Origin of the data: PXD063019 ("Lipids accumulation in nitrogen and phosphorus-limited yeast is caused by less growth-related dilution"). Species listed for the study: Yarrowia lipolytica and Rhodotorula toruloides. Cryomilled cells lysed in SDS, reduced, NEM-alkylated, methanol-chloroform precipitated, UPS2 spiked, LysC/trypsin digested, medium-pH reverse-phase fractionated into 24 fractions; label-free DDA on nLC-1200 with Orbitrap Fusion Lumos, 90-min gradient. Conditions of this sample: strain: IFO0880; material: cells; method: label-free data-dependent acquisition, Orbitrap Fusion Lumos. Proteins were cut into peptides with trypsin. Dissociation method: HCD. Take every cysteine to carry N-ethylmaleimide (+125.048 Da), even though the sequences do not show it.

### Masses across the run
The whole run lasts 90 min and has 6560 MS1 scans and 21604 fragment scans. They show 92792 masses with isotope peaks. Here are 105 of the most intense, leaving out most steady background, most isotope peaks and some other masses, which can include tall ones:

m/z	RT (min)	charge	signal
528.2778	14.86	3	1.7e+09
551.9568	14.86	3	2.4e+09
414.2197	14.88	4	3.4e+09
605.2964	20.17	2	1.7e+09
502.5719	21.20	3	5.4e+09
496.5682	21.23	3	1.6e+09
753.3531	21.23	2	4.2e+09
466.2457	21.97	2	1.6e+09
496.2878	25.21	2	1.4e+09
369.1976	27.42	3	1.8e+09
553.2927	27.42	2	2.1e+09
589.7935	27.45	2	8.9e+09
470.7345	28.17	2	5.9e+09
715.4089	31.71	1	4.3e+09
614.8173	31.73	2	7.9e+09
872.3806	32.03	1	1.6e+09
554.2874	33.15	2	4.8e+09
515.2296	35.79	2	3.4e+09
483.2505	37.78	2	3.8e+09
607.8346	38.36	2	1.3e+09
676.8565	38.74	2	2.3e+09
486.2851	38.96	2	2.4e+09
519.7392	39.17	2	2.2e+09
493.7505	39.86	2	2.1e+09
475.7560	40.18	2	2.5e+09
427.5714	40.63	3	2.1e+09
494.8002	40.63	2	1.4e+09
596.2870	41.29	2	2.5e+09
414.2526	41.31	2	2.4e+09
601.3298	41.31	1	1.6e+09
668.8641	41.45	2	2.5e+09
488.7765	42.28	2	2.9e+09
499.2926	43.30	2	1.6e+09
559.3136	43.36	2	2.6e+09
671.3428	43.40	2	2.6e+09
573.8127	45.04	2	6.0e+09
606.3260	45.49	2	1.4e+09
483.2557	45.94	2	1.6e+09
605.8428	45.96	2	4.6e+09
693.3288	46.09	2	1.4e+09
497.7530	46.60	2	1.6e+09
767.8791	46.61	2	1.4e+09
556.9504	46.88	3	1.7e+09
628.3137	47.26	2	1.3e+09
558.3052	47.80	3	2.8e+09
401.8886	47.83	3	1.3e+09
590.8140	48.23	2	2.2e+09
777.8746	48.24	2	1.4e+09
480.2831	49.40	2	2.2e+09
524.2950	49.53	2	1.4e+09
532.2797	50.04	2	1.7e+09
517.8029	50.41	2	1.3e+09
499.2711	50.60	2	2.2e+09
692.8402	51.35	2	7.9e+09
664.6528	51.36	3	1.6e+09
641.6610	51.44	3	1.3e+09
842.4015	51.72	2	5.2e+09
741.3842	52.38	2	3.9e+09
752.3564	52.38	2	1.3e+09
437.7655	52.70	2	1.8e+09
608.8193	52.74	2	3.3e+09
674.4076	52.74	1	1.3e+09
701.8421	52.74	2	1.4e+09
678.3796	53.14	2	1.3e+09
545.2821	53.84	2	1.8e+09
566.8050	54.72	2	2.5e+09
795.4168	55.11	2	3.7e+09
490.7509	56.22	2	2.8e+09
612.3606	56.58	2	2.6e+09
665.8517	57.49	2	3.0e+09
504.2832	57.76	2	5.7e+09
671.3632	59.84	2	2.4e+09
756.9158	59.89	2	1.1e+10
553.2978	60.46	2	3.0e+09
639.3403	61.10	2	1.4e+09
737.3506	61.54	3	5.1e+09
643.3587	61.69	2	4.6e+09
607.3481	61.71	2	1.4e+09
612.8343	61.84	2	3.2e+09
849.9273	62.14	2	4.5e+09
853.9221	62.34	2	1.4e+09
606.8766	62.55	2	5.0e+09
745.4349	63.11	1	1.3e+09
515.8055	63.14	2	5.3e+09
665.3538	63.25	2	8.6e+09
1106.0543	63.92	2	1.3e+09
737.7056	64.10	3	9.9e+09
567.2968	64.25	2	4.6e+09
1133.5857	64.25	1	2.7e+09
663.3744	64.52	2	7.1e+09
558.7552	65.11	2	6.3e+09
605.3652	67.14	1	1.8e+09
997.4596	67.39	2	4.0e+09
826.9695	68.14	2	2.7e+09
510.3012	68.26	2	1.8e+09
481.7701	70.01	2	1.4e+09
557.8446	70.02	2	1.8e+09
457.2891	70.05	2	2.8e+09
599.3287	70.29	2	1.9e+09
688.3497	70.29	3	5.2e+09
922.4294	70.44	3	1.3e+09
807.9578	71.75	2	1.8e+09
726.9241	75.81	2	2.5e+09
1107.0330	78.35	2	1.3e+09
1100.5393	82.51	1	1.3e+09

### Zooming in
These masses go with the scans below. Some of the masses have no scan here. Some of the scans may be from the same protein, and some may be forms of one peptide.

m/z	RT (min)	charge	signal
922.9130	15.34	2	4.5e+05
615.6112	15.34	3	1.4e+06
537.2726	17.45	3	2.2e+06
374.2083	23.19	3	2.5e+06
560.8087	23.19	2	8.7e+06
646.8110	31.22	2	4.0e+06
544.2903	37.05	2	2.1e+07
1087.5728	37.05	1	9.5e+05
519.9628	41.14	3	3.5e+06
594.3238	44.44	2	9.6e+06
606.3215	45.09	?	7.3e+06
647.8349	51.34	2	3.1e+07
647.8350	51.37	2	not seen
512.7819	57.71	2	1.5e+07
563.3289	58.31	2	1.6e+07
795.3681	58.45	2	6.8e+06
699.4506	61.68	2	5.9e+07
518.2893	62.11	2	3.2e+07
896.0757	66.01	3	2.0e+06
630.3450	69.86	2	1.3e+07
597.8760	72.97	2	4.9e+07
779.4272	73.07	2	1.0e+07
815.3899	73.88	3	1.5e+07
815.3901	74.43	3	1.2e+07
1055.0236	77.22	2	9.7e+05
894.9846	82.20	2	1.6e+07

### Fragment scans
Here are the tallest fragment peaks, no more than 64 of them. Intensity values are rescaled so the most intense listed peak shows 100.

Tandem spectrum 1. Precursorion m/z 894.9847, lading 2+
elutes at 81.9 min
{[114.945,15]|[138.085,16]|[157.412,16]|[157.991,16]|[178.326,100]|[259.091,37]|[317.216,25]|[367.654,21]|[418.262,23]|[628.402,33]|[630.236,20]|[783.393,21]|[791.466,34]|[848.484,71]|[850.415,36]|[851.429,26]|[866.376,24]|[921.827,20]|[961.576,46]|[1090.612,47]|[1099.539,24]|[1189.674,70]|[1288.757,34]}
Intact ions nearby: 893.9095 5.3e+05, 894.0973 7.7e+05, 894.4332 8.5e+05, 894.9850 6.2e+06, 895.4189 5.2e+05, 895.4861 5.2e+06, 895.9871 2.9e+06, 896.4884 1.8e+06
Identified fragments:
| m/z | ion |
|---|---|
| 317.216 | y3 +AVK |
| 418.262 | y4 +T |
| 628.402 | y6 +PI |
| 791.466 | y7 +Y |
| 848.484 | y8 +G |
| 961.576 | y9 +L |
| 1090.612 | y10 +E |
| 1189.674 | y11 +V |
| 1288.757 | y12 +V |
| 259.091 | b2 +EE |
Top candidate: EEIEVVELGYPITAVK
Est. probability: 0.99
Protein: Putative subunit of the heterotrimeric G protein (AAT19DRAFT_16141, A0A2T0A5V4)

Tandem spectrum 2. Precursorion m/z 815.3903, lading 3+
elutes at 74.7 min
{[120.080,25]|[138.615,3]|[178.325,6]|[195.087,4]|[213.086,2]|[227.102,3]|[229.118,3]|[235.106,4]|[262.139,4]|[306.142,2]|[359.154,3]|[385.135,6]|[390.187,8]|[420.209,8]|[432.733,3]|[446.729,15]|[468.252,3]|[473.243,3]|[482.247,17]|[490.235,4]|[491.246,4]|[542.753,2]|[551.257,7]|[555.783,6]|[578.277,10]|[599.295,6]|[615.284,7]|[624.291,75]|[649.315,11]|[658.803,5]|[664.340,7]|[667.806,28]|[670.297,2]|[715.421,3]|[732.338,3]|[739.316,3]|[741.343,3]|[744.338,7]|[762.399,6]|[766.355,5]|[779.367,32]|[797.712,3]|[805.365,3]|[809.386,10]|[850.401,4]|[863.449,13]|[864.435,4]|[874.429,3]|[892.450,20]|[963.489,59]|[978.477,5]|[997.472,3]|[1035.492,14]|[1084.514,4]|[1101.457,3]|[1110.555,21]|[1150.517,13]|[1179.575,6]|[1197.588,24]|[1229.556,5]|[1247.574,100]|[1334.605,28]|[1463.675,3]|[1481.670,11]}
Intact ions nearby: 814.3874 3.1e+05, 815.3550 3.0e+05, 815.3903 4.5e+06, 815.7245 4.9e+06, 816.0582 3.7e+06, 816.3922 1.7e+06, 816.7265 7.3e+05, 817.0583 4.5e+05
Identified fragments:
| m/z | ion |
|---|---|
| 262.139 | y2 +DK |
| 420.209 | y4 +SA |
| 491.246 | y5 +A |
| 578.277 | y6 +S |
| 649.315 | y7 +A |
| 762.399 | y8 +L |
| 863.449 | y9 +T |
| 978.477 | y10 +D |
| 1035.492 | y11 +G |
| 1150.517 | y12 +D |
| 1247.574 | y13 +P |
| 624.291 | y13²⁺ |
| 1334.605 | y14 +S |
| 667.806 | y14²⁺ |
| 1481.670 | y15 +F |
| 741.343 | y15²⁺ |
| 195.087 | b2 +GH |
| 551.257 | b6 |
| 664.340 | b7 +L |
| 779.367 | b8 +D |
| 390.187 | b8²⁺ |
| 892.450 | b9 +L |
| 446.729 | b9²⁺ |
| 963.489 | b10 +A |
| 482.247 | b10²⁺ |
| 1110.555 | b11 +F |
| 555.783 | b11²⁺ |
| 1197.588 | b12 +S |
| 599.295 | b12²⁺ |
| 1229.556 | y13-H2O |
| 615.284 | y13-H2O²⁺ |
| 658.803 | y14-H2O²⁺ |
| 1463.675 | y15-H2O |
| 732.338 | y15-H2O²⁺ |
| 1179.575 | b12-H2O |
| 809.386 | parent-H2O³⁺ |
| 213.086 | internal PD |
| 229.118 | internal EV |
| 235.106 | internal FS |
| 306.142 | internal AFS |
| 385.135 | internal PDGD |
| 120.080 | F immonium |
Top candidate: GHGAEVLDLAFSPDGDTLASASADK
Est. probability: 0.99
Protein: Putative subunit of the heterotrimeric G protein (AAT19DRAFT_16141, A0A2T0A5V4)

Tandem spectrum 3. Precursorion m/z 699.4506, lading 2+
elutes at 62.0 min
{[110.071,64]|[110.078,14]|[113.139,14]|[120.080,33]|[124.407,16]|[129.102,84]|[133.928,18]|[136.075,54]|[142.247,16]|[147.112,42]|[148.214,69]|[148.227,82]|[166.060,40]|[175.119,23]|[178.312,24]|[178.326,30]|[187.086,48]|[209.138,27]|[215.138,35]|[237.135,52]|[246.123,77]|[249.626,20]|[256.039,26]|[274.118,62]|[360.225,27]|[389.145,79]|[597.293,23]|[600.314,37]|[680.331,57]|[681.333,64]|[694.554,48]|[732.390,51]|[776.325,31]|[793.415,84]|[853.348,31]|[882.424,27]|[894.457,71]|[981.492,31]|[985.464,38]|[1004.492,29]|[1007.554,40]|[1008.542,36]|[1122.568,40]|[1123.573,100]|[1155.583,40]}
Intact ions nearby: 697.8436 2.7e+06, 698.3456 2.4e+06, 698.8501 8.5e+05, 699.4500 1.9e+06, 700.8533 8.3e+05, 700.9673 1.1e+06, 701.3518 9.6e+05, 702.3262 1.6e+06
Identified fragments: no assignments
Top candidate: no peptide assigned

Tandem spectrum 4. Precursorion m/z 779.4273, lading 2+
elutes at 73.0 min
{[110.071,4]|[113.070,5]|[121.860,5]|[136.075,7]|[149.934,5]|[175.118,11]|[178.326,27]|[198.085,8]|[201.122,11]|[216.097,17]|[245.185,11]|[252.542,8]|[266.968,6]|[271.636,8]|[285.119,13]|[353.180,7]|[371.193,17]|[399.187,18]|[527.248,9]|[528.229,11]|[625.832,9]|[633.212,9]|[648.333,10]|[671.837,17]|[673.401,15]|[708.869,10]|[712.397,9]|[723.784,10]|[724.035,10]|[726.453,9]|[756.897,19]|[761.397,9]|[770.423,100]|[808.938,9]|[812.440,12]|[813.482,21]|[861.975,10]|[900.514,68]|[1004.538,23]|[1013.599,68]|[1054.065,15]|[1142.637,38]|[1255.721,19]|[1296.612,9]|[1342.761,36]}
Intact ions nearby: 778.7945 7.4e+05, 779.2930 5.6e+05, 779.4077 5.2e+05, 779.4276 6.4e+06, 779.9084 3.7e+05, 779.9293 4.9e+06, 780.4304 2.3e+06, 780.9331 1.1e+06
Identified fragments:
| m/z | ion |
|---|---|
| 245.185 | y2 +IL |
| 726.453 | y6 |
| 813.482 | y7 +S |
| 900.514 | y8 +S |
| 1013.599 | y9 +L |
| 1142.637 | y10 +E |
| 1255.721 | y11 +L |
| 1342.761 | y12 +S |
| 216.097 | b2 +QS |
| 198.085 | b2-H2O |
| 285.119 | b3-H2O |
| 399.187 | b4-NH3 |
| 527.248 | b5-H2O |
| 528.229 | b5-NH3 |
| 648.333 | b12-H2O²⁺ |
| 770.423 | parent-H2O²⁺ |
| 201.122 | internal SL |
Top candidate: QSSLELSSDRPIIL
Est. probability: 0.99
Protein: Acetyltransferase component of pyruvate dehydrogenase complex (RHTO0S_08e01816g, A0A061B0V2)

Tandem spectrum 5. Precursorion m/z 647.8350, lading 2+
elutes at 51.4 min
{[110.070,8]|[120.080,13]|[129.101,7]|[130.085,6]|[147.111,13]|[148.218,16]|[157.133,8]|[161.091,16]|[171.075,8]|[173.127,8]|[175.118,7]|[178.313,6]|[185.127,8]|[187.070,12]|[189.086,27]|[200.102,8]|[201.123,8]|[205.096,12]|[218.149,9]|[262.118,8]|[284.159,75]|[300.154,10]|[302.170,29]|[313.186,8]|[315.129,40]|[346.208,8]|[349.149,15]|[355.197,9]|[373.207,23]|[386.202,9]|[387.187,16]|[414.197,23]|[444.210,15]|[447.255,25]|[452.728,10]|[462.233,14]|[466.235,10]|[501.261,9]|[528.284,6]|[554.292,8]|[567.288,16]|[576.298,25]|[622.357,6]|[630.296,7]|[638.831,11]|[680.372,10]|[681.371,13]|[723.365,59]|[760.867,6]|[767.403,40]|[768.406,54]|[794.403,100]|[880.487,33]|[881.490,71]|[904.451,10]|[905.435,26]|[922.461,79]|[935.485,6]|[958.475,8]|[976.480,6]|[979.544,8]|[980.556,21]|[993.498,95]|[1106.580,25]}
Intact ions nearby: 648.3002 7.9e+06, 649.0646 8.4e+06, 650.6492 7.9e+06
Identified fragments:
| m/z | ion |
|---|---|
| 147.111 | y1 +K |
| 218.149 | y2 +A |
| 346.208 | y3 +Q |
| 447.255 | y4 +T |
| 576.298 | y5 +E |
| 723.365 | y6 +F |
| 794.403 | y7 +A |
| 922.461 | y8 +Q |
| 993.498 | y9 +A |
| 1106.580 | y10 +L |
| 189.086 | b2 +TS |
| 302.170 | b3 +L |
| 373.207 | b4 +A |
| 501.261 | b5 +Q |
| 129.101 | y1-H2O |
| 130.085 | y1-NH3 |
| 201.123 | y2-NH3 |
| 904.451 | y8-H2O |
| 905.435 | y8-NH3 |
| 452.728 | y8-H2O²⁺ |
| 976.480 | y9-NH3 |
| 171.075 | b2-H2O |
| 284.159 | b3-H2O |
| 355.197 | b4-H2O |
| 554.292 | b6-H2O |
| 161.091 | a2 |
| 638.831 | parent-H2O²⁺ |
| 157.133 | internal LA-CO |
| 185.127 | internal LA |
| 200.102 | internal AQ |
| 313.186 | internal LAQ |
| 120.080 | F immonium |
Top candidate: TSLAQAFETQAK
Est. probability: 0.99
Protein: Conserved oligomeric Golgi complex subunit 5 (FGENESH: predicted gene_11.326, A0A0K3CJW8)

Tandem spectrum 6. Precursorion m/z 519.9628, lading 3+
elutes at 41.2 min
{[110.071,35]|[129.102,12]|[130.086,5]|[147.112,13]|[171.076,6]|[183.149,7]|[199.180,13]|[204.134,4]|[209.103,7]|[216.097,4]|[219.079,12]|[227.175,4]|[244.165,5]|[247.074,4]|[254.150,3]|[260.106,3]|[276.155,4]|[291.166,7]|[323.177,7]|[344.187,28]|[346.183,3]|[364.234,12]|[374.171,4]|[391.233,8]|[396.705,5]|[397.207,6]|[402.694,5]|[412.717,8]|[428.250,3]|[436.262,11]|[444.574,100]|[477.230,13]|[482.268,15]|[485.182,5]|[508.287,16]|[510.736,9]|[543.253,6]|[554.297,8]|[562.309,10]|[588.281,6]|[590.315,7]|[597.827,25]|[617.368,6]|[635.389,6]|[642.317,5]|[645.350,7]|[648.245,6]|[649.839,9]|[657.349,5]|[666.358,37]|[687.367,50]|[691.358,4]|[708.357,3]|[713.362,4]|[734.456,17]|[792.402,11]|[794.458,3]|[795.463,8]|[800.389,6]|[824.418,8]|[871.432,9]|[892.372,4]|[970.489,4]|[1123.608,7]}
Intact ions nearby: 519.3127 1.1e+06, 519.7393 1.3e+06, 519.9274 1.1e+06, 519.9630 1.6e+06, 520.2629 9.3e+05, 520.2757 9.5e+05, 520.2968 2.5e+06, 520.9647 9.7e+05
Identified fragments:
| m/z | ion |
|---|---|
| 147.112 | y1 +K |
| 204.134 | y2 +G |
| 291.166 | y3 +S |
| 477.230 | y5 +GE |
| 590.315 | y6 +I |
| 687.367 | y7 +P |
| 344.187 | y7²⁺ |
| 824.418 | y8 +H |
| 412.717 | y8²⁺ |
| 1123.608 | y11 +SLV |
| 562.309 | y11²⁺ |
| 597.827 | y12²⁺ +A |
| 666.358 | y13²⁺ +H |
| 444.574 | y13³⁺ |
| 482.268 | y14³⁺ +L |
| 227.175 | b2 +LL |
| 364.234 | b3 +H |
| 635.389 | b6 +ASL |
| 734.456 | b7 +V |
| 436.262 | b8²⁺ +H |
| 129.102 | y1-H2O |
| 130.086 | y1-NH3 |
| 657.349 | y13-H2O²⁺ |
| 199.180 | a2 |
| 209.103 | internal HA |
| 397.207 | internal PIGE |
| 110.071 | H immonium |
Top candidate: LLHASLVHPIGESGK
Est. probability: 0.99
Protein: Conserved oligomeric Golgi complex subunit 5 (FGENESH: predicted gene_11.326, A0A0K3CJW8)

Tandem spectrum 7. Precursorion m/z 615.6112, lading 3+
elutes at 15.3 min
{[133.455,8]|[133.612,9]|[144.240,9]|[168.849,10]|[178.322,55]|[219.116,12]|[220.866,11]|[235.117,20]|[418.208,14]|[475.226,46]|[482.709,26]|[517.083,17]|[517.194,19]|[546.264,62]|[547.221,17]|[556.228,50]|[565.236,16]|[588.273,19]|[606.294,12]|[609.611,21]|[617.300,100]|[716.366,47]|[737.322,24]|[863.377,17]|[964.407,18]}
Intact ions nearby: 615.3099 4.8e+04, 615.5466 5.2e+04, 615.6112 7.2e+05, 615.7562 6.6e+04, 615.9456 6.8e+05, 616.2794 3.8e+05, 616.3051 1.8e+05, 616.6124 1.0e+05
Identified fragments:
| m/z | ion |
|---|---|
| 418.208 | y4 |
| 475.226 | y5 +G |
| 546.264 | y6 +A |
| 617.300 | y7 +A |
| 716.366 | y8 +V |
| 235.117 | b2 +HP |
| 737.322 | b7 |
| 565.236 | b11²⁺ |
| 863.377 | b9-H2O |
| 964.407 | b10-H2O |
| 482.709 | b10-H2O²⁺ |
| 556.228 | b11-H2O²⁺ |
| 609.611 | parent-H2O³⁺ |
Top candidate: HPTSEGQSGTM[Oxidation]VAAGGADR
Est. probability: 0.90
Protein: Putative subunit of the heterotrimeric G protein (AAT19DRAFT_16141, A0A2T0A5V4)

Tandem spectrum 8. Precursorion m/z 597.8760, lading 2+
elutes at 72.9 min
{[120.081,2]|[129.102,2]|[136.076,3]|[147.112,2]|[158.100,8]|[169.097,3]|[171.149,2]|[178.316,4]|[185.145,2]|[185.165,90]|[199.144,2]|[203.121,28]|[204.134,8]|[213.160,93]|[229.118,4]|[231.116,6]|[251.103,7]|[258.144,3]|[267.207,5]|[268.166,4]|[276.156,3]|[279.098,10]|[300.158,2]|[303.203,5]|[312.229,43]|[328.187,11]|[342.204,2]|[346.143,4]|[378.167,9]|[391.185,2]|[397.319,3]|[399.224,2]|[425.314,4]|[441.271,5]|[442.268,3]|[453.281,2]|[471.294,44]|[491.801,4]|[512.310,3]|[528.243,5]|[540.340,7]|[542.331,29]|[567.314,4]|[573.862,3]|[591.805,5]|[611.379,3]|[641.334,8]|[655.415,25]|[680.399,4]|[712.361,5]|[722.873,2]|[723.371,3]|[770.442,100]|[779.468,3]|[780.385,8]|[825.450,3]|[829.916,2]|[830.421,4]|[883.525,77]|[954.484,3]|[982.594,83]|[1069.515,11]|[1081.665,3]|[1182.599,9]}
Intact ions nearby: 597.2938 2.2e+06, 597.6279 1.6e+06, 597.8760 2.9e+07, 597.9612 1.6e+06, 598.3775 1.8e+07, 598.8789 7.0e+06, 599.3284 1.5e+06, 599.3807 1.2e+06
Identified fragments:
| m/z | ion |
|---|---|
| 147.112 | y1 +K |
| 204.134 | y2 +G |
| 303.203 | y3 +V |
| 471.294 | y5 +PA |
| 542.331 | y6 +A |
| 655.415 | y7 +I |
| 770.442 | y8 +D |
| 883.525 | y9 +I |
| 442.268 | y9²⁺ |
| 982.594 | y10 +V |
| 491.801 | y10²⁺ |
| 1081.665 | y11 +V |
| 213.160 | b2 +LV |
| 312.229 | b3 +V |
| 425.314 | b4 +I |
| 540.340 | b5 +D |
| 129.102 | y1-H2O |
| 185.165 | a2 |
| 397.319 | a4 |
| 169.097 | internal AP |
| 171.149 | internal VV-CO |
| 199.144 | internal VV |
| 229.118 | internal ID |
| 268.166 | internal PAV |
| 300.158 | internal DIA |
| 328.187 | internal VID |
| 342.204 | internal IDI |
| 441.271 | internal VIDI |
Top candidate: LVVIDIAPAVGK
Est. probability: 0.99
Protein: Alpha/Beta hydrolase fold (FGENESH: predicted gene_15.199, A0A0K3CQS3)
Probable second peptide in the scan: MVDYVIDELALHDEK/3 at m/z 597.29, with b2 231.116, y2 276.156, b3 346.143, y3 391.185, y4 528.243, y6 712.361, y7 825.450, y8 954.484, y9 1069.515, y10 1182.599

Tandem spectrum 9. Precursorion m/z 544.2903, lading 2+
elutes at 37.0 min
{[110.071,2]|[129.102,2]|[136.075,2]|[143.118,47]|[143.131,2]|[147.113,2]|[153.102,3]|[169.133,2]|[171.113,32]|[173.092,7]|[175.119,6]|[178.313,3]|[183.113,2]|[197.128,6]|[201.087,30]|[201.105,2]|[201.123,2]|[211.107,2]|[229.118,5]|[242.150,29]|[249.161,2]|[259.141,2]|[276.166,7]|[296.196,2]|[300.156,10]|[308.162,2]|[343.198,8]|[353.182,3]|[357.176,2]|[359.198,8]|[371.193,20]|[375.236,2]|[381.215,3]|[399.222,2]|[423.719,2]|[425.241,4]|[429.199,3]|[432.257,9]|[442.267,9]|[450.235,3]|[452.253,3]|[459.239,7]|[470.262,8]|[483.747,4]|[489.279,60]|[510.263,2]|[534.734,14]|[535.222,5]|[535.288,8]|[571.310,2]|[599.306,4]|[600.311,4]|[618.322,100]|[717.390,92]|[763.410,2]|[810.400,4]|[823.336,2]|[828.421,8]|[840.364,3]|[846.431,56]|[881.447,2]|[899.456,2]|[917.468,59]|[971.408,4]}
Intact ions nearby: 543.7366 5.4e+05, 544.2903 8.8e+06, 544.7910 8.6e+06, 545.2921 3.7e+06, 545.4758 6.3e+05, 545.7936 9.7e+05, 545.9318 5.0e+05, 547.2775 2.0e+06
Identified fragments:
| m/z | ion |
|---|---|
| 175.119 | y1 +R |
| 276.166 | y2 +T |
| 375.236 | y3 +V |
| 432.257 | y4 +G |
| 489.279 | y5 +G |
| 618.322 | y6 +E |
| 717.390 | y7 +V |
| 359.198 | y7²⁺ |
| 846.431 | y8 +E |
| 423.719 | y8²⁺ |
| 917.468 | y9 +A |
| 459.239 | y9²⁺ |
| 171.113 | b2 +GL |
| 242.150 | b3 +A |
| 371.193 | b4 +E |
| 470.262 | b5 +V |
| 599.306 | b6 +E |
| 259.141 | y2-NH3 |
| 600.311 | y6-H2O |
| 828.421 | y8-H2O |
| 899.456 | y9-H2O |
| 450.235 | y9-H2O²⁺ |
| 153.102 | b2-H2O |
| 353.182 | b4-H2O |
| 452.253 | b5-H2O |
| 143.118 | a2 |
| 343.198 | a4 |
| 442.267 | a5 |
| 571.310 | a6 |
| 535.288 | parent-H2O²⁺ |
| 173.092 | internal AE-CO |
| 183.113 | internal VT-H2O |
| 201.087 | internal AE |
| 201.123 | internal VT |
| 211.107 | internal EV-H2O |
| 229.118 | internal EV |
| 300.156 | internal AEV |
| 429.199 | internal AEVE |
Top candidate: GLAEVEGGVTR
Est. probability: 0.99
Protein: Conserved oligomeric Golgi complex subunit 5 (FGENESH: predicted gene_11.326, A0A0K3CJW8)

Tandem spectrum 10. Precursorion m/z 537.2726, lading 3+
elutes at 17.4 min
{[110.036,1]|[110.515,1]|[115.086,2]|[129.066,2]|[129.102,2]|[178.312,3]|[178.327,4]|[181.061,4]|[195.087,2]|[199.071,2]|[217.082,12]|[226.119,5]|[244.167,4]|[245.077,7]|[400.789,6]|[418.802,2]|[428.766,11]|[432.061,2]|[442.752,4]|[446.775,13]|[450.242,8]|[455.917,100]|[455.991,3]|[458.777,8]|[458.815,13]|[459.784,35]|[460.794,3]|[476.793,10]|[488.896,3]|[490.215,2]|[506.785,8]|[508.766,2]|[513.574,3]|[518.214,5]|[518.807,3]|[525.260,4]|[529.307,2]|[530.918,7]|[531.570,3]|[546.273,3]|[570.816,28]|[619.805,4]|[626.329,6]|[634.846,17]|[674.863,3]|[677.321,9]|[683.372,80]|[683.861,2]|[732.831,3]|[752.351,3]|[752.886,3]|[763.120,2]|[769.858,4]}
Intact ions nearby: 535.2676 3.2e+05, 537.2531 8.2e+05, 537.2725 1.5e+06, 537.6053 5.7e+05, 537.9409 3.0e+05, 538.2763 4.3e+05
Identified fragments:
| m/z | ion |
|---|---|
| 529.307 | y5 |
| 442.752 | y8²⁺ +QAR |
| 506.785 | y9²⁺ +Q |
| 570.816 | y10²⁺ +Q |
| 634.846 | y11²⁺ +Q |
| 683.372 | y12²⁺ +P |
| 455.917 | y12³⁺ |
| 245.077 | b2 +DE |
| 626.329 | y11-NH3²⁺ |
| 674.863 | y12-NH3²⁺ |
| 217.082 | a2 |
Top candidate: DEPQQQQARPSVAR
Est. probability: 0.90
Protein: BY PROTMAP: gi|472583313|gb|EMS20956.1| serine/threonine-protein kinase TTK/MPS1 [Rhodosporidium toruloides NP11] gi|647401718|emb|CDR48073.1| RHTO0S16e00672g1_1 [Rhodosporidium toruloides] (FGENESH: predicted gene_9.134, A0A0K3CJU9)

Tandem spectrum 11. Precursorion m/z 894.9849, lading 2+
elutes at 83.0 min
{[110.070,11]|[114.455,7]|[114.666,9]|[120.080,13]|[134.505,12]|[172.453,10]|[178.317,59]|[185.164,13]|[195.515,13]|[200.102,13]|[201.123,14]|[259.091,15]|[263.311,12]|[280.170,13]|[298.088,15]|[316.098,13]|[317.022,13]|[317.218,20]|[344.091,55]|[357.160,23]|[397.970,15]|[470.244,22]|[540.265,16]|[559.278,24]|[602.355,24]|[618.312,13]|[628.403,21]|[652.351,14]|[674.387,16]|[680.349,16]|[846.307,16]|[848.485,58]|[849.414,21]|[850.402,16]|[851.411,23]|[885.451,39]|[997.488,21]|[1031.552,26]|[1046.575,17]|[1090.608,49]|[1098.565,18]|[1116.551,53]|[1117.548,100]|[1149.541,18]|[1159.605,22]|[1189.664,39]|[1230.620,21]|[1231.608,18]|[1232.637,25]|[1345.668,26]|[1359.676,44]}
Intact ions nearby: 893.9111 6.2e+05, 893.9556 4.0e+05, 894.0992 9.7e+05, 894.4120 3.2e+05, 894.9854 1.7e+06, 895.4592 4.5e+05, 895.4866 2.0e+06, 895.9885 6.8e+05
The same precursor as scan 1. Recurring here: that scan's b2, y3, y6, y8, y10 and y11.
Identified fragments:
| m/z | ion |
|---|---|
| 317.218 | y3 +AVK |
| 628.403 | y6 +PIT |
| 848.485 | y8 +GY |
| 1090.608 | y10 +EL |
| 1189.664 | y11 +V |
| 259.091 | b2 +EE |
Top candidate: EEIEVVELGYPITAVK
Est. probability: 0.90
Protein: Putative subunit of the heterotrimeric G protein (AAT19DRAFT_16141, A0A2T0A5V4)

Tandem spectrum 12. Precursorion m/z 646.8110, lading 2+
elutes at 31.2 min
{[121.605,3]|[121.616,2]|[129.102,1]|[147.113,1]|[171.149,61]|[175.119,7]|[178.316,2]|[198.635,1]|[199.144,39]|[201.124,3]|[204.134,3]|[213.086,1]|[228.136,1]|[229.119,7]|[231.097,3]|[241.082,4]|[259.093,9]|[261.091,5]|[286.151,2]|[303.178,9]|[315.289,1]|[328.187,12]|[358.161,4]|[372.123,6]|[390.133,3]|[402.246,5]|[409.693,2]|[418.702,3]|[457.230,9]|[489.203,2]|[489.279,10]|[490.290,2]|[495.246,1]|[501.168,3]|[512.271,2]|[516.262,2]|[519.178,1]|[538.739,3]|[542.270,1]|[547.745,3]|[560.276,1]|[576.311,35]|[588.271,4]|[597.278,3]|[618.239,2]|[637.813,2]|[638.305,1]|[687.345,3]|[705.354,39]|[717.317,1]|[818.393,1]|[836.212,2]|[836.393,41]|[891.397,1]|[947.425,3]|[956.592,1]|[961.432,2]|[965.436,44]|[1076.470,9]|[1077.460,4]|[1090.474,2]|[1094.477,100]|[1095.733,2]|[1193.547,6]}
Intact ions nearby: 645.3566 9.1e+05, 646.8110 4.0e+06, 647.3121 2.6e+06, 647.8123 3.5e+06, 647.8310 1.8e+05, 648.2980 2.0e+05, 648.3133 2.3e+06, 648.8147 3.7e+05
Identified fragments:
| m/z | ion |
|---|---|
| 175.119 | y1 +R |
| 303.178 | y2 +Q |
| 402.246 | y3 +V |
| 489.279 | y4 +S |
| 576.311 | y5 +S |
| 705.354 | y6 +E |
| 836.393 | y7 +M |
| 418.702 | y7²⁺ |
| 965.436 | y8 +E |
| 1094.477 | y9 +E |
| 547.745 | y9²⁺ |
| 1193.547 | y10 +V |
| 597.278 | y10²⁺ |
| 199.144 | b2 +VV |
| 328.187 | b3 +E |
| 457.230 | b4 +E |
| 588.271 | b5 +M |
| 717.317 | b6 +E |
| 286.151 | y2-NH3 |
| 687.345 | y6-H2O |
| 409.693 | y7-H2O²⁺ |
| 947.425 | y8-H2O |
| 1076.470 | y9-H2O |
| 1077.460 | y9-NH3 |
| 538.739 | y9-H2O²⁺ |
| 171.149 | a2 |
| 560.276 | a5 |
| 637.813 | parent-H2O²⁺ |
| 638.305 | parent-NH3²⁺ |
| 201.124 | internal VE-CO |
| 228.136 | internal VQ |
| 229.119 | internal VE |
| 231.097 | internal EE-CO |
| 241.082 | internal EE-H2O |
| 259.093 | internal EE |
| 261.091 | internal EM |
| 358.161 | internal VEE |
| 372.123 | internal EEM-H2O |
| 390.133 | internal EEM |
| 489.203 | internal VEEM |
| 519.178 | internal EEME |
Top candidate: VVEEMESSVQR
Est. probability: 0.99
Protein: Conserved oligomeric Golgi complex subunit 5 (FGENESH: predicted gene_11.326, A0A0K3CJW8)

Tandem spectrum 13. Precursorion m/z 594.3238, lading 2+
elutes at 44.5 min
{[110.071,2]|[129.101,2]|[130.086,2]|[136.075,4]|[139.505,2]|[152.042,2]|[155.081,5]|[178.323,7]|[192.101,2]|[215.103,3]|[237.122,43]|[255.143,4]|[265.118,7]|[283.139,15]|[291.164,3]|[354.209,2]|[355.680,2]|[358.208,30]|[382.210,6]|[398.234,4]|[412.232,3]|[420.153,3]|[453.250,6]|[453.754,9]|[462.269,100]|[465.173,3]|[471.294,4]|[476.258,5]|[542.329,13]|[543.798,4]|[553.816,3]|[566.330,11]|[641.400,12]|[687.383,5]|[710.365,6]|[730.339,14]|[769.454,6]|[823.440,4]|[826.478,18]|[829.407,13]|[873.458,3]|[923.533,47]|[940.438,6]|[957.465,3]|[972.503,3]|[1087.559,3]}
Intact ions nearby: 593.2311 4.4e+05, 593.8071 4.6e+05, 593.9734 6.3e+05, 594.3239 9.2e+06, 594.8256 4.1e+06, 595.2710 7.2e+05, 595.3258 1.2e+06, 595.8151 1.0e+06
Identified fragments:
| m/z | ion |
|---|---|
| 358.208 | y4 |
| 471.294 | y5 +L |
| 542.329 | y6 +A |
| 641.400 | y7 +V |
| 769.454 | y8 +Q |
| 826.478 | y9 +G |
| 923.533 | y10 +P |
| 462.269 | y10²⁺ |
| 543.798 | y11²⁺ +Y |
| 265.118 | b2 +TY |
| 129.101 | y1-H2O |
| 130.086 | y1-NH3 |
| 453.754 | y10-NH3²⁺ |
| 237.122 | a2 |
| 155.081 | internal PG |
| 283.139 | internal PGQ |
| 382.210 | internal PGQV |
| 566.330 | internal PGQVAL |
| 136.075 | Y immonium |
Top candidate: TYPGQVALPGGK
Est. probability: 0.99
Protein: RHTO0S06e08746g1_1 (RHTO0S_06e08746g, A0A061AXU5)

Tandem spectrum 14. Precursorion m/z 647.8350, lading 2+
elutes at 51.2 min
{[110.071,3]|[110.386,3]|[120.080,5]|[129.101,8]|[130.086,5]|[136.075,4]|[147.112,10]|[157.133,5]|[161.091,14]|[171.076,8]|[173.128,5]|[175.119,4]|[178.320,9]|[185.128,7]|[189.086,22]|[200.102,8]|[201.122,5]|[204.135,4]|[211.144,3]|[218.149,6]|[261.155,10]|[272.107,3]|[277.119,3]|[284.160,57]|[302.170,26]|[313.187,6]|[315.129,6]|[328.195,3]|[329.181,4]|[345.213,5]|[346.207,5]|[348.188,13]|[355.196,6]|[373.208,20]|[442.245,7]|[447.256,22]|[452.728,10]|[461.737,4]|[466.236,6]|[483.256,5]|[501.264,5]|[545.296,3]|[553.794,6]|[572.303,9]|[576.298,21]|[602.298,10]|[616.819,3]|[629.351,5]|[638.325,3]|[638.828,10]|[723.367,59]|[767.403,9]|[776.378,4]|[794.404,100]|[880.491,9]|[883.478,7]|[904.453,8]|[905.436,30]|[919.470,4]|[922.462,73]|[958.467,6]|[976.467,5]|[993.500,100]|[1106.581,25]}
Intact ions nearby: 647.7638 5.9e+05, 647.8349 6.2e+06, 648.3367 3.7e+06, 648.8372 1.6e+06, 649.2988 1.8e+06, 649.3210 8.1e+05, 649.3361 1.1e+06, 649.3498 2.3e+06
Same precursor as scan 5 and at about the same time. The peaks in common include scan 5's y3, y4, y5, y6, y7, y8, y9 and y10.
Identified fragments:
| m/z | ion |
|---|---|
| 147.112 | y1 +K |
| 218.149 | y2 +A |
| 346.207 | y3 +Q |
| 447.256 | y4 +T |
| 576.298 | y5 +E |
| 723.367 | y6 +F |
| 794.404 | y7 +A |
| 922.462 | y8 +Q |
| 461.737 | y8²⁺ |
| 993.500 | y9 +A |
| 1106.581 | y10 +L |
| 553.794 | y10²⁺ |
| 189.086 | b2 +TS |
| 302.170 | b3 +L |
| 373.208 | b4 +A |
| 501.264 | b5 +Q |
| 572.303 | b6 +A |
| 129.101 | y1-H2O |
| 130.086 | y1-NH3 |
| 201.122 | y2-NH3 |
| 328.195 | y3-H2O |
| 329.181 | y3-NH3 |
| 904.453 | y8-H2O |
| 905.436 | y8-NH3 |
| 452.728 | y8-H2O²⁺ |
| 976.467 | y9-NH3 |
| 171.076 | b2-H2O |
| 284.160 | b3-H2O |
| 355.196 | b4-H2O |
| 483.256 | b5-H2O |
| 161.091 | a2 |
| 345.213 | a4 |
| 638.828 | parent-H2O²⁺ |
| 157.133 | internal LA-CO |
| 185.128 | internal LA |
| 200.102 | internal AQ |
| 277.119 | internal FE |
| 313.187 | internal LAQ |
| 120.080 | F immonium |
Top candidate: TSLAQAFETQAK
Est. probability: 0.99
Protein: Conserved oligomeric Golgi complex subunit 5 (FGENESH: predicted gene_11.326, A0A0K3CJW8)

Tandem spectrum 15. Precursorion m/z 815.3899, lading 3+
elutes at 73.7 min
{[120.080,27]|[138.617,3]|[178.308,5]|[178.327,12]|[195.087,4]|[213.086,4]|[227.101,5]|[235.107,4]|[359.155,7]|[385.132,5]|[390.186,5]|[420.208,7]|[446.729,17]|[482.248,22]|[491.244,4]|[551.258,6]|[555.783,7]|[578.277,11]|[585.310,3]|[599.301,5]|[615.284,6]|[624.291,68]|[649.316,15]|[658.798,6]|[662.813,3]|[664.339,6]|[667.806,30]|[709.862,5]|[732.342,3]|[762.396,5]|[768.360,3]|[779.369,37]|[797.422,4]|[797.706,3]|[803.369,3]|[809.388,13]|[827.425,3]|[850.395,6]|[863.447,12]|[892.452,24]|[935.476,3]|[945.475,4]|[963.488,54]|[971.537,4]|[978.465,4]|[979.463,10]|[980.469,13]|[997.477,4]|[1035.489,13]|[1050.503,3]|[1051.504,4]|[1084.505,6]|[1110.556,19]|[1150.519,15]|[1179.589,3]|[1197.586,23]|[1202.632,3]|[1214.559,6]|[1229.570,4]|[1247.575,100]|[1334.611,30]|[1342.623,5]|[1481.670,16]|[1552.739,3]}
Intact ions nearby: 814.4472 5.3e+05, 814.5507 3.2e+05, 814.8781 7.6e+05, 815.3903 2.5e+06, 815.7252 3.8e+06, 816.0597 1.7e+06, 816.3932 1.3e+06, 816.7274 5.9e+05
The same precursor as scan 2. The peaks in common include that scan's y10, y11, y12, y13, y13²⁺, y14, y14²⁺ and y15.
Identified fragments:
| m/z | ion |
|---|---|
| 420.208 | y4 |
| 491.244 | y5 +A |
| 578.277 | y6 +S |
| 649.316 | y7 +A |
| 762.396 | y8 +L |
| 863.447 | y9 +T |
| 978.465 | y10 +D |
| 1035.489 | y11 +G |
| 1150.519 | y12 +D |
| 1247.575 | y13 +P |
| 624.291 | y13²⁺ |
| 1334.611 | y14 +S |
| 667.806 | y14²⁺ |
| 1481.670 | y15 +F |
| 195.087 | b2 +GH |
| 551.258 | b6 |
| 664.339 | b7 +L |
| 779.369 | b8 +D |
| 390.186 | b8²⁺ |
| 892.452 | b9 +L |
| 446.729 | b9²⁺ |
| 963.488 | b10 +A |
| 482.248 | b10²⁺ |
| 1110.556 | b11 +F |
| 555.783 | b11²⁺ |
| 1197.586 | b12 +S |
| 599.301 | b12²⁺ |
| 1229.570 | y13-H2O |
| 615.284 | y13-H2O²⁺ |
| 658.798 | y14-H2O²⁺ |
| 732.342 | y15-H2O²⁺ |
| 945.475 | b10-H2O |
| 1179.589 | b12-H2O |
| 809.388 | parent-H2O³⁺ |
| 213.086 | internal PD |
| 235.107 | internal FS |
| 385.132 | internal PDGD |
| 120.080 | F immonium |
Top candidate: GHGAEVLDLAFSPDGDTLASASADK
Est. probability: 0.99
Protein: Putative subunit of the heterotrimeric G protein (AAT19DRAFT_16141, A0A2T0A5V4)

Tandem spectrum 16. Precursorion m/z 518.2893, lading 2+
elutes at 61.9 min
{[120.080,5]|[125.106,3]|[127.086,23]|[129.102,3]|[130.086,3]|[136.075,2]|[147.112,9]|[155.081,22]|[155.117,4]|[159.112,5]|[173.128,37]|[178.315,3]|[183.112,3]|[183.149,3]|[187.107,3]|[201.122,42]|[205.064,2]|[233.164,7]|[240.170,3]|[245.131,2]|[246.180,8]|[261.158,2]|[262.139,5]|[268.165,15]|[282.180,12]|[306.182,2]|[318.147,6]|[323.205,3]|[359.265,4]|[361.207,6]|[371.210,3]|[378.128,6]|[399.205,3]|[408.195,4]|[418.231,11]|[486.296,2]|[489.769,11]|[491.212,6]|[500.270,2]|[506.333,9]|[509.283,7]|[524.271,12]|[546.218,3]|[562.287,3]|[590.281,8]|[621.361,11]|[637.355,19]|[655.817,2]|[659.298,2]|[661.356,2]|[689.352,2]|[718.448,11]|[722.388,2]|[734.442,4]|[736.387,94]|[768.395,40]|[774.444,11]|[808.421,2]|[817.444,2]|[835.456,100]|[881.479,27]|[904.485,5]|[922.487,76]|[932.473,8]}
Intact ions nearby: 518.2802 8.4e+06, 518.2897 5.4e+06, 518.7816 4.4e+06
Identified fragments:
| m/z | ion |
|---|---|
| 147.112 | y1 +K |
| 246.180 | y2 +V |
| 359.265 | y3 +I |
| 506.333 | y4 +F |
| 621.361 | y5 +D |
| 736.387 | y6 +N[Deamidated] |
| 835.456 | y7 +V |
| 418.231 | y7²⁺ |
| 922.487 | y8 +S |
| 201.122 | b2 +LS |
| 129.102 | y1-H2O |
| 130.086 | y1-NH3 |
| 817.444 | y7-H2O |
| 904.485 | y8-H2O |
| 183.112 | b2-H2O |
| 282.180 | b3-H2O |
| 659.298 | b6-H2O |
| 173.128 | a2 |
| 509.283 | parent-H2O²⁺ |
| 159.112 | internal SV-CO |
| 187.107 | internal SV |
| 233.164 | internal FI-CO |
| 261.158 | internal FI |
| 378.128 | internal N[Deamidated]DF |
| 491.212 | internal N[Deamidated]DFI |
| 120.080 | F immonium |
Top candidate: LSVN[Deamidated]DFIVK
Est. probability: 0.99
Protein: Acetyltransferase component of pyruvate dehydrogenase complex (RHTO0S_08e01816g, A0A061B0V2)

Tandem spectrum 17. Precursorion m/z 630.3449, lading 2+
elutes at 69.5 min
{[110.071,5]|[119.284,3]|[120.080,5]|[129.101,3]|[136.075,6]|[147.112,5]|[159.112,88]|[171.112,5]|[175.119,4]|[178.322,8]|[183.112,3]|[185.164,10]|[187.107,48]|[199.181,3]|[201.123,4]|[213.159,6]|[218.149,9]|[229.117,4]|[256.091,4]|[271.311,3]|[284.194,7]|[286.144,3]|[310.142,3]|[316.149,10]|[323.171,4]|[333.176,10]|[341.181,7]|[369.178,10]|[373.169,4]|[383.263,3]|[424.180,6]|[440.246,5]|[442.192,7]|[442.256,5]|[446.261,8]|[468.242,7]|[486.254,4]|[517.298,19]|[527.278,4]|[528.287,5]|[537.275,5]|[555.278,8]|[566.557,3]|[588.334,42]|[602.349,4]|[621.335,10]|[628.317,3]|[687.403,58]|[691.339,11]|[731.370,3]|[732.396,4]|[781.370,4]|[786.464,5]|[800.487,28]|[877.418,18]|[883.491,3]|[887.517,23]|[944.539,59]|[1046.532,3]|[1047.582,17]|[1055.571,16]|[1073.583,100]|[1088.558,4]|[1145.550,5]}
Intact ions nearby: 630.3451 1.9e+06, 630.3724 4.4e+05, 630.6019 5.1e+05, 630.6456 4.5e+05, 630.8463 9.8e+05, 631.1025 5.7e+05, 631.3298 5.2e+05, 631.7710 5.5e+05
Identified fragments:
| m/z | ion |
|---|---|
| 147.112 | y1 +K |
| 218.149 | y2 +A |
| 333.176 | y3 +D |
| 446.261 | y4 +L |
| 517.298 | y5 +A |
| 588.334 | y6 +A |
| 687.403 | y7 +V |
| 800.487 | y8 +I |
| 887.517 | y9 +S |
| 944.539 | y10 +G |
| 1073.583 | y11 +E |
| 187.107 | b2 +SV |
| 316.149 | b3 +E |
| 373.169 | b4 +G |
| 129.101 | y1-H2O |
| 201.123 | y2-NH3 |
| 1055.571 | y11-H2O |
| 528.287 | y11-H2O²⁺ |
| 442.192 | b5-H2O |
| 555.278 | b6-H2O |
| 159.112 | a2 |
| 621.335 | parent-H2O²⁺ |
| 171.112 | internal VA |
| 185.164 | internal IV-CO |
| 213.159 | internal IV |
| 229.117 | internal VE |
| 284.194 | internal IVA |
Top candidate: SVEGSIVAALDAK
Est. probability: 0.99
Protein: Pyridoxal phosphate-dependent transferase (FGENESH: predicted gene_3.4, A0A0K3CAL6)

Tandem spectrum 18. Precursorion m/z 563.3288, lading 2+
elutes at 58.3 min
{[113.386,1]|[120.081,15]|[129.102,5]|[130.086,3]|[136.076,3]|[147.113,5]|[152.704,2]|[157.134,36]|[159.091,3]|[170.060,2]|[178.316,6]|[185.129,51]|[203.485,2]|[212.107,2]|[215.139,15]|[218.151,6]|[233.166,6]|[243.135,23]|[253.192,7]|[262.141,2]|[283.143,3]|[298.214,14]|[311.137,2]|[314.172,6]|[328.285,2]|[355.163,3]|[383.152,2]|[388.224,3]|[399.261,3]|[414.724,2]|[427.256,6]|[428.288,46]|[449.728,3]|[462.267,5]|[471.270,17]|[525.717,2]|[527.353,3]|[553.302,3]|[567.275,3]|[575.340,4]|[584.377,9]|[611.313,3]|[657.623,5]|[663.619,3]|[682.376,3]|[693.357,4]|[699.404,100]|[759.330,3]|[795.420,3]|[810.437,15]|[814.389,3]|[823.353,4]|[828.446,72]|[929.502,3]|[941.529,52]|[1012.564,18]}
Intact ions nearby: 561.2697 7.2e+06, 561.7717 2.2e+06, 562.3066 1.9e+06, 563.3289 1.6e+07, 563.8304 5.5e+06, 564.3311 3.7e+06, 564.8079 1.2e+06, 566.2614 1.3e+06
Identified fragments:
| m/z | ion |
|---|---|
| 147.113 | y1 +K |
| 218.151 | y2 +A |
| 428.288 | y4 +PL |
| 527.353 | y5 +V |
| 584.377 | y6 +G |
| 699.404 | y7 +N[Deamidated] |
| 828.446 | y8 +E |
| 414.724 | y8²⁺ |
| 941.529 | y9 +L |
| 471.270 | y9²⁺ |
| 1012.564 | y10 +A |
| 185.129 | b2 +LA |
| 298.214 | b3 +L |
| 427.256 | b4 +E |
| 795.420 | b8 |
| 129.102 | y1-H2O |
| 130.086 | y1-NH3 |
| 682.376 | y7-NH3 |
| 810.437 | y8-H2O |
| 462.267 | y9-H2O²⁺ |
| 157.134 | a2 |
| 399.261 | a4 |
| 215.139 | internal LE-CO |
| 243.135 | internal LE |
| 314.172 | internal ALE |
Top candidate: LALEN[Deamidated]GVPLAK
Est. probability: 0.99
Protein: Acetyltransferase component of pyruvate dehydrogenase complex (RHTO0S_08e01816g, A0A061B0V2)

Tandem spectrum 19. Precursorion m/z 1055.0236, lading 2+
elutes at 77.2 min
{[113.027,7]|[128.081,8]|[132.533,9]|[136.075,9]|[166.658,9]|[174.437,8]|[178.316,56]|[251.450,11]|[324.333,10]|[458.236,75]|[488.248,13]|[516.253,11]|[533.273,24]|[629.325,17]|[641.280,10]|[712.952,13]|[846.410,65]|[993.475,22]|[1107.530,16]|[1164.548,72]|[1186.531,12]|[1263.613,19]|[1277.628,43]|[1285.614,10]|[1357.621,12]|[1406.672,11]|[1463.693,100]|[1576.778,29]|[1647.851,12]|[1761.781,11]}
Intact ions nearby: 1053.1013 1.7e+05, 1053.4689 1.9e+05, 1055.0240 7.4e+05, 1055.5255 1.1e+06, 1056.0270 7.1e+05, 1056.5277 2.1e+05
Identified fragments:
| m/z | ion |
|---|---|
| 458.236 | y4 |
| 846.410 | y7 +PYQ |
| 993.475 | y8 +F |
| 1107.530 | y9 +N |
| 1164.548 | y10 +G |
| 1277.628 | y11 +I |
| 1406.672 | y12 +E |
| 1463.693 | y13 +G |
| 1576.778 | y14 +I |
| 533.273 | b5 |
| 629.325 | b6-NH3 |
| 136.075 | Y immonium |
Top candidate: YLANAIGEIGNFPYQPGER
Est. probability: 0.99
Protein: Alpha/Beta hydrolase fold (FGENESH: predicted gene_15.199, A0A0K3CQS3)

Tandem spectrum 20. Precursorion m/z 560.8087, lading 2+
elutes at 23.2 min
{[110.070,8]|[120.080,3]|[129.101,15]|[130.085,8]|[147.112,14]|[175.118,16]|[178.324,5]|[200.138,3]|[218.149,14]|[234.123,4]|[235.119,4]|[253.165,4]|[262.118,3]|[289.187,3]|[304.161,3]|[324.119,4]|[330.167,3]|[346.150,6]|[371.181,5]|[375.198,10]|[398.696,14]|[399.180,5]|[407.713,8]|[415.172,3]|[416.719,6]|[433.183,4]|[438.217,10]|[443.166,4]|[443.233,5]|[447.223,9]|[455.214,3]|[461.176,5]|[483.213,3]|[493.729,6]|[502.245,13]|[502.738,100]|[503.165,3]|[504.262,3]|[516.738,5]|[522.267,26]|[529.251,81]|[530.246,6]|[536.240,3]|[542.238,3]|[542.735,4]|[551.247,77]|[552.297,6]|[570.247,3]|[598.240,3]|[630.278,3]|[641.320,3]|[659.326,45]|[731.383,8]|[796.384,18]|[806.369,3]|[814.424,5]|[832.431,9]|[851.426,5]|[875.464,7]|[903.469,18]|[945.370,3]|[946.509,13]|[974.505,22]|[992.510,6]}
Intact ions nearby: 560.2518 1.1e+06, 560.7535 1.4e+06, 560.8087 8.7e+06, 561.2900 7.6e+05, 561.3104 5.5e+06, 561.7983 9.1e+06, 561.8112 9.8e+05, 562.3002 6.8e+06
Identified fragments:
| m/z | ion |
|---|---|
| 147.112 | y1 +K |
| 218.149 | y2 +A |
| 289.187 | y3 +A |
| 851.426 | y8 |
| 504.262 | y9²⁺ +R |
| 731.383 | b6 |
| 832.431 | b7 +T |
| 416.719 | b7²⁺ |
| 903.469 | b8 +A |
| 974.505 | b9 +A |
| 129.101 | y1-H2O |
| 130.085 | y1-NH3 |
| 200.138 | y2-H2O |
| 253.165 | b2-NH3 |
| 814.424 | b7-H2O |
| 407.713 | b7-H2O²⁺ |
| 443.233 | b8-H2O²⁺ |
| 946.509 | a9 |
| 552.297 | parent-NH3²⁺ |
| 120.080 | F immonium |
Top candidate: LREAFNTAAK
Est. probability: 0.99
Protein: Acetyltransferase component of pyruvate dehydrogenase complex (RHTO0S_08e01816g, A0A061B0V2)

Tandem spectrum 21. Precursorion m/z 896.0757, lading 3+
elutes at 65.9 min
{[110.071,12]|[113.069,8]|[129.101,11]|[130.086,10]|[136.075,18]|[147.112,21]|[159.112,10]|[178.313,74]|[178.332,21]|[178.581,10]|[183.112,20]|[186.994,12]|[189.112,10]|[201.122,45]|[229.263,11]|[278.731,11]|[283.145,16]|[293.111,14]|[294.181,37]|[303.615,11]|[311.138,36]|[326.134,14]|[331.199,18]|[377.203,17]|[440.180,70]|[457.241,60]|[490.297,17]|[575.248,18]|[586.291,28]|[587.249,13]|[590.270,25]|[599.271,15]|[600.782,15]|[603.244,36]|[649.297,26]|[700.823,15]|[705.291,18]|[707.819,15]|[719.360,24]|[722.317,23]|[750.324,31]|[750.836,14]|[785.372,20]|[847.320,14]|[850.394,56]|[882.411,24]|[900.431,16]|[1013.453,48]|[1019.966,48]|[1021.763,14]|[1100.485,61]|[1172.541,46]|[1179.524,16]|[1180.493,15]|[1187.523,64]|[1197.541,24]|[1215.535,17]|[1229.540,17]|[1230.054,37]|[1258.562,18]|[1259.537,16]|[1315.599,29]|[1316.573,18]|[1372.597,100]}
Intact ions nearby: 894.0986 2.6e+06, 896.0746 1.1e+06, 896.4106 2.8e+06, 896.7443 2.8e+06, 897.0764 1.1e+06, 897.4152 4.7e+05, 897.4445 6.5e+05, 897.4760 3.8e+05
Identified fragments:
| m/z | ion |
|---|---|
| 147.112 | y1 +K |
| 377.203 | y3 +TE |
| 490.297 | y4 +L |
| 719.360 | y6 +ND |
| 850.394 | y7 +M |
| 1013.453 | y8 +Y |
| 1100.485 | y9 +S |
| 1187.523 | y10 +S |
| 1258.562 | y11 +A |
| 1315.599 | y12 +G |
| 1372.597 | y13 +G |
| 1229.540 | y24²⁺ |
| 649.297 | b6 |
| 900.431 | b9 +PPG |
| 1215.535 | b12 +PMS |
| 129.101 | y1-H2O |
| 130.086 | y1-NH3 |
| 326.134 | b3-H2O |
| 882.411 | b9-H2O |
| 1197.541 | b12-H2O |
| 599.271 | b12-H2O²⁺ |
| 201.122 | a2 |
| 110.071 | H immonium |
| 136.075 | Y immonium |
Top candidate: EVDPAHPPGPMSVGGASSYMNDLTEK
Est. probability: 0.99
Protein: Conserved oligomeric Golgi complex subunit 5 (FGENESH: predicted gene_11.326, A0A0K3CJW8)

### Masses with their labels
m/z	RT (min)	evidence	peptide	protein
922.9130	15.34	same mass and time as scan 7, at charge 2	HPTSEGQSGTM[Oxidation]VAAGGADR	Putative subunit of the heterotrimeric G protein (A0A2T0A5V4)
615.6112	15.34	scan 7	HPTSEGQSGTM[Oxidation]VAAGGADR	Putative subunit of the heterotrimeric G protein (A0A2T0A5V4)
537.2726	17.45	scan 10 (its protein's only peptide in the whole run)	DEPQQQQARPSVAR	BY PROTMAP: gi|472583313|gb|EMS20956.1| serine/threonine-protein kinase TTK/MPS1 [Rhodosporidium toruloides NP11] gi|647401718|emb|CDR48073.1| RHTO0S16e00672g1_1 [Rhodosporidium toruloides] (A0A0K3CJU9) (rests on one peptide)
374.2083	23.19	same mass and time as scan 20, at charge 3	LREAFNTAAK	Acetyltransferase component of pyruvate dehydrogenase complex (A0A061B0V2)
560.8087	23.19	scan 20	LREAFNTAAK	Acetyltransferase component of pyruvate dehydrogenase complex (A0A061B0V2)
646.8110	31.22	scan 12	VVEEMESSVQR	Conserved oligomeric Golgi complex subunit 5 (A0A0K3CJW8)
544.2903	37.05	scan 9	GLAEVEGGVTR	Conserved oligomeric Golgi complex subunit 5 (A0A0K3CJW8)
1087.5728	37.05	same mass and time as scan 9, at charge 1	GLAEVEGGVTR	Conserved oligomeric Golgi complex subunit 5 (A0A0K3CJW8)
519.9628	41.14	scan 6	LLHASLVHPIGESGK	Conserved oligomeric Golgi complex subunit 5 (A0A0K3CJW8)
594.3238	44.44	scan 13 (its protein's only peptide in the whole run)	TYPGQVALPGGK	RHTO0S06e08746g1_1 (A0A061AXU5) (rests on one peptide)
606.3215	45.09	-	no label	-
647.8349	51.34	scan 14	TSLAQAFETQAK	Conserved oligomeric Golgi complex subunit 5 (A0A0K3CJW8)
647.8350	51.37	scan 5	TSLAQAFETQAK	Conserved oligomeric Golgi complex subunit 5 (A0A0K3CJW8)
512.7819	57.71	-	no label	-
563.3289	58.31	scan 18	LALEN[Deamidated]GVPLAK	Acetyltransferase component of pyruvate dehydrogenase complex (A0A061B0V2)
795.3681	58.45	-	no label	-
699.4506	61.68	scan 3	no label	-
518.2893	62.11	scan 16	LSVN[Deamidated]DFIVK	Acetyltransferase component of pyruvate dehydrogenase complex (A0A061B0V2)
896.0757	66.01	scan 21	EVDPAHPPGPMSVGGASSYMNDLTEK	Conserved oligomeric Golgi complex subunit 5 (A0A0K3CJW8)
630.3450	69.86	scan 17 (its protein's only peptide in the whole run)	SVEGSIVAALDAK	Pyridoxal phosphate-dependent transferase (A0A0K3CAL6) (rests on one peptide)
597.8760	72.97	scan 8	LVVIDIAPAVGK	Alpha/Beta hydrolase fold (A0A0K3CQS3)
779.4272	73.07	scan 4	QSSLELSSDRPIIL	Acetyltransferase component of pyruvate dehydrogenase complex (A0A061B0V2)
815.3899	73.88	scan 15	GHGAEVLDLAFSPDGDTLASASADK	Putative subunit of the heterotrimeric G protein (A0A2T0A5V4)
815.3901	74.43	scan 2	GHGAEVLDLAFSPDGDTLASASADK	Putative subunit of the heterotrimeric G protein (A0A2T0A5V4)
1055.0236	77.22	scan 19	YLANAIGEIGNFPYQPGER	Alpha/Beta hydrolase fold (A0A0K3CQS3)
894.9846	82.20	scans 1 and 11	EEIEVVELGYPITAVK	Putative subunit of the heterotrimeric G protein (A0A2T0A5V4)

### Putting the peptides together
- Scans 1, 2, 7, 11 and 15: 3 peptides of Putative subunit of the heterotrimeric G protein (AAT19DRAFT_16141, A0A2T0A5V4). These scans cover residues 85-109, 207-222 and 327-345 of its 397 residues.
- Scans 4, 16, 18 and 20: 4 peptides of Acetyltransferase component of pyruvate dehydrogenase complex (RHTO0S_08e01816g, A0A061B0V2). These scans cover residues 260-273, 281-291, 377-386 and 404-412 of its 578 residues.
- Scans 5, 6, 9, 12, 14 and 21: 5 peptides of Conserved oligomeric Golgi complex subunit 5 (FGENESH: predicted gene_11.326, A0A0K3CJW8). These scans cover residues 121-131, 257-267, 412-423, 658-683 and 717-731 of its 887 residues.
- Scans 8 and 19: 2 peptides of Alpha/Beta hydrolase fold (FGENESH: predicted gene_15.199, A0A0K3CQS3). These scans cover residues 141-152 and 216-234 of its 323 residues.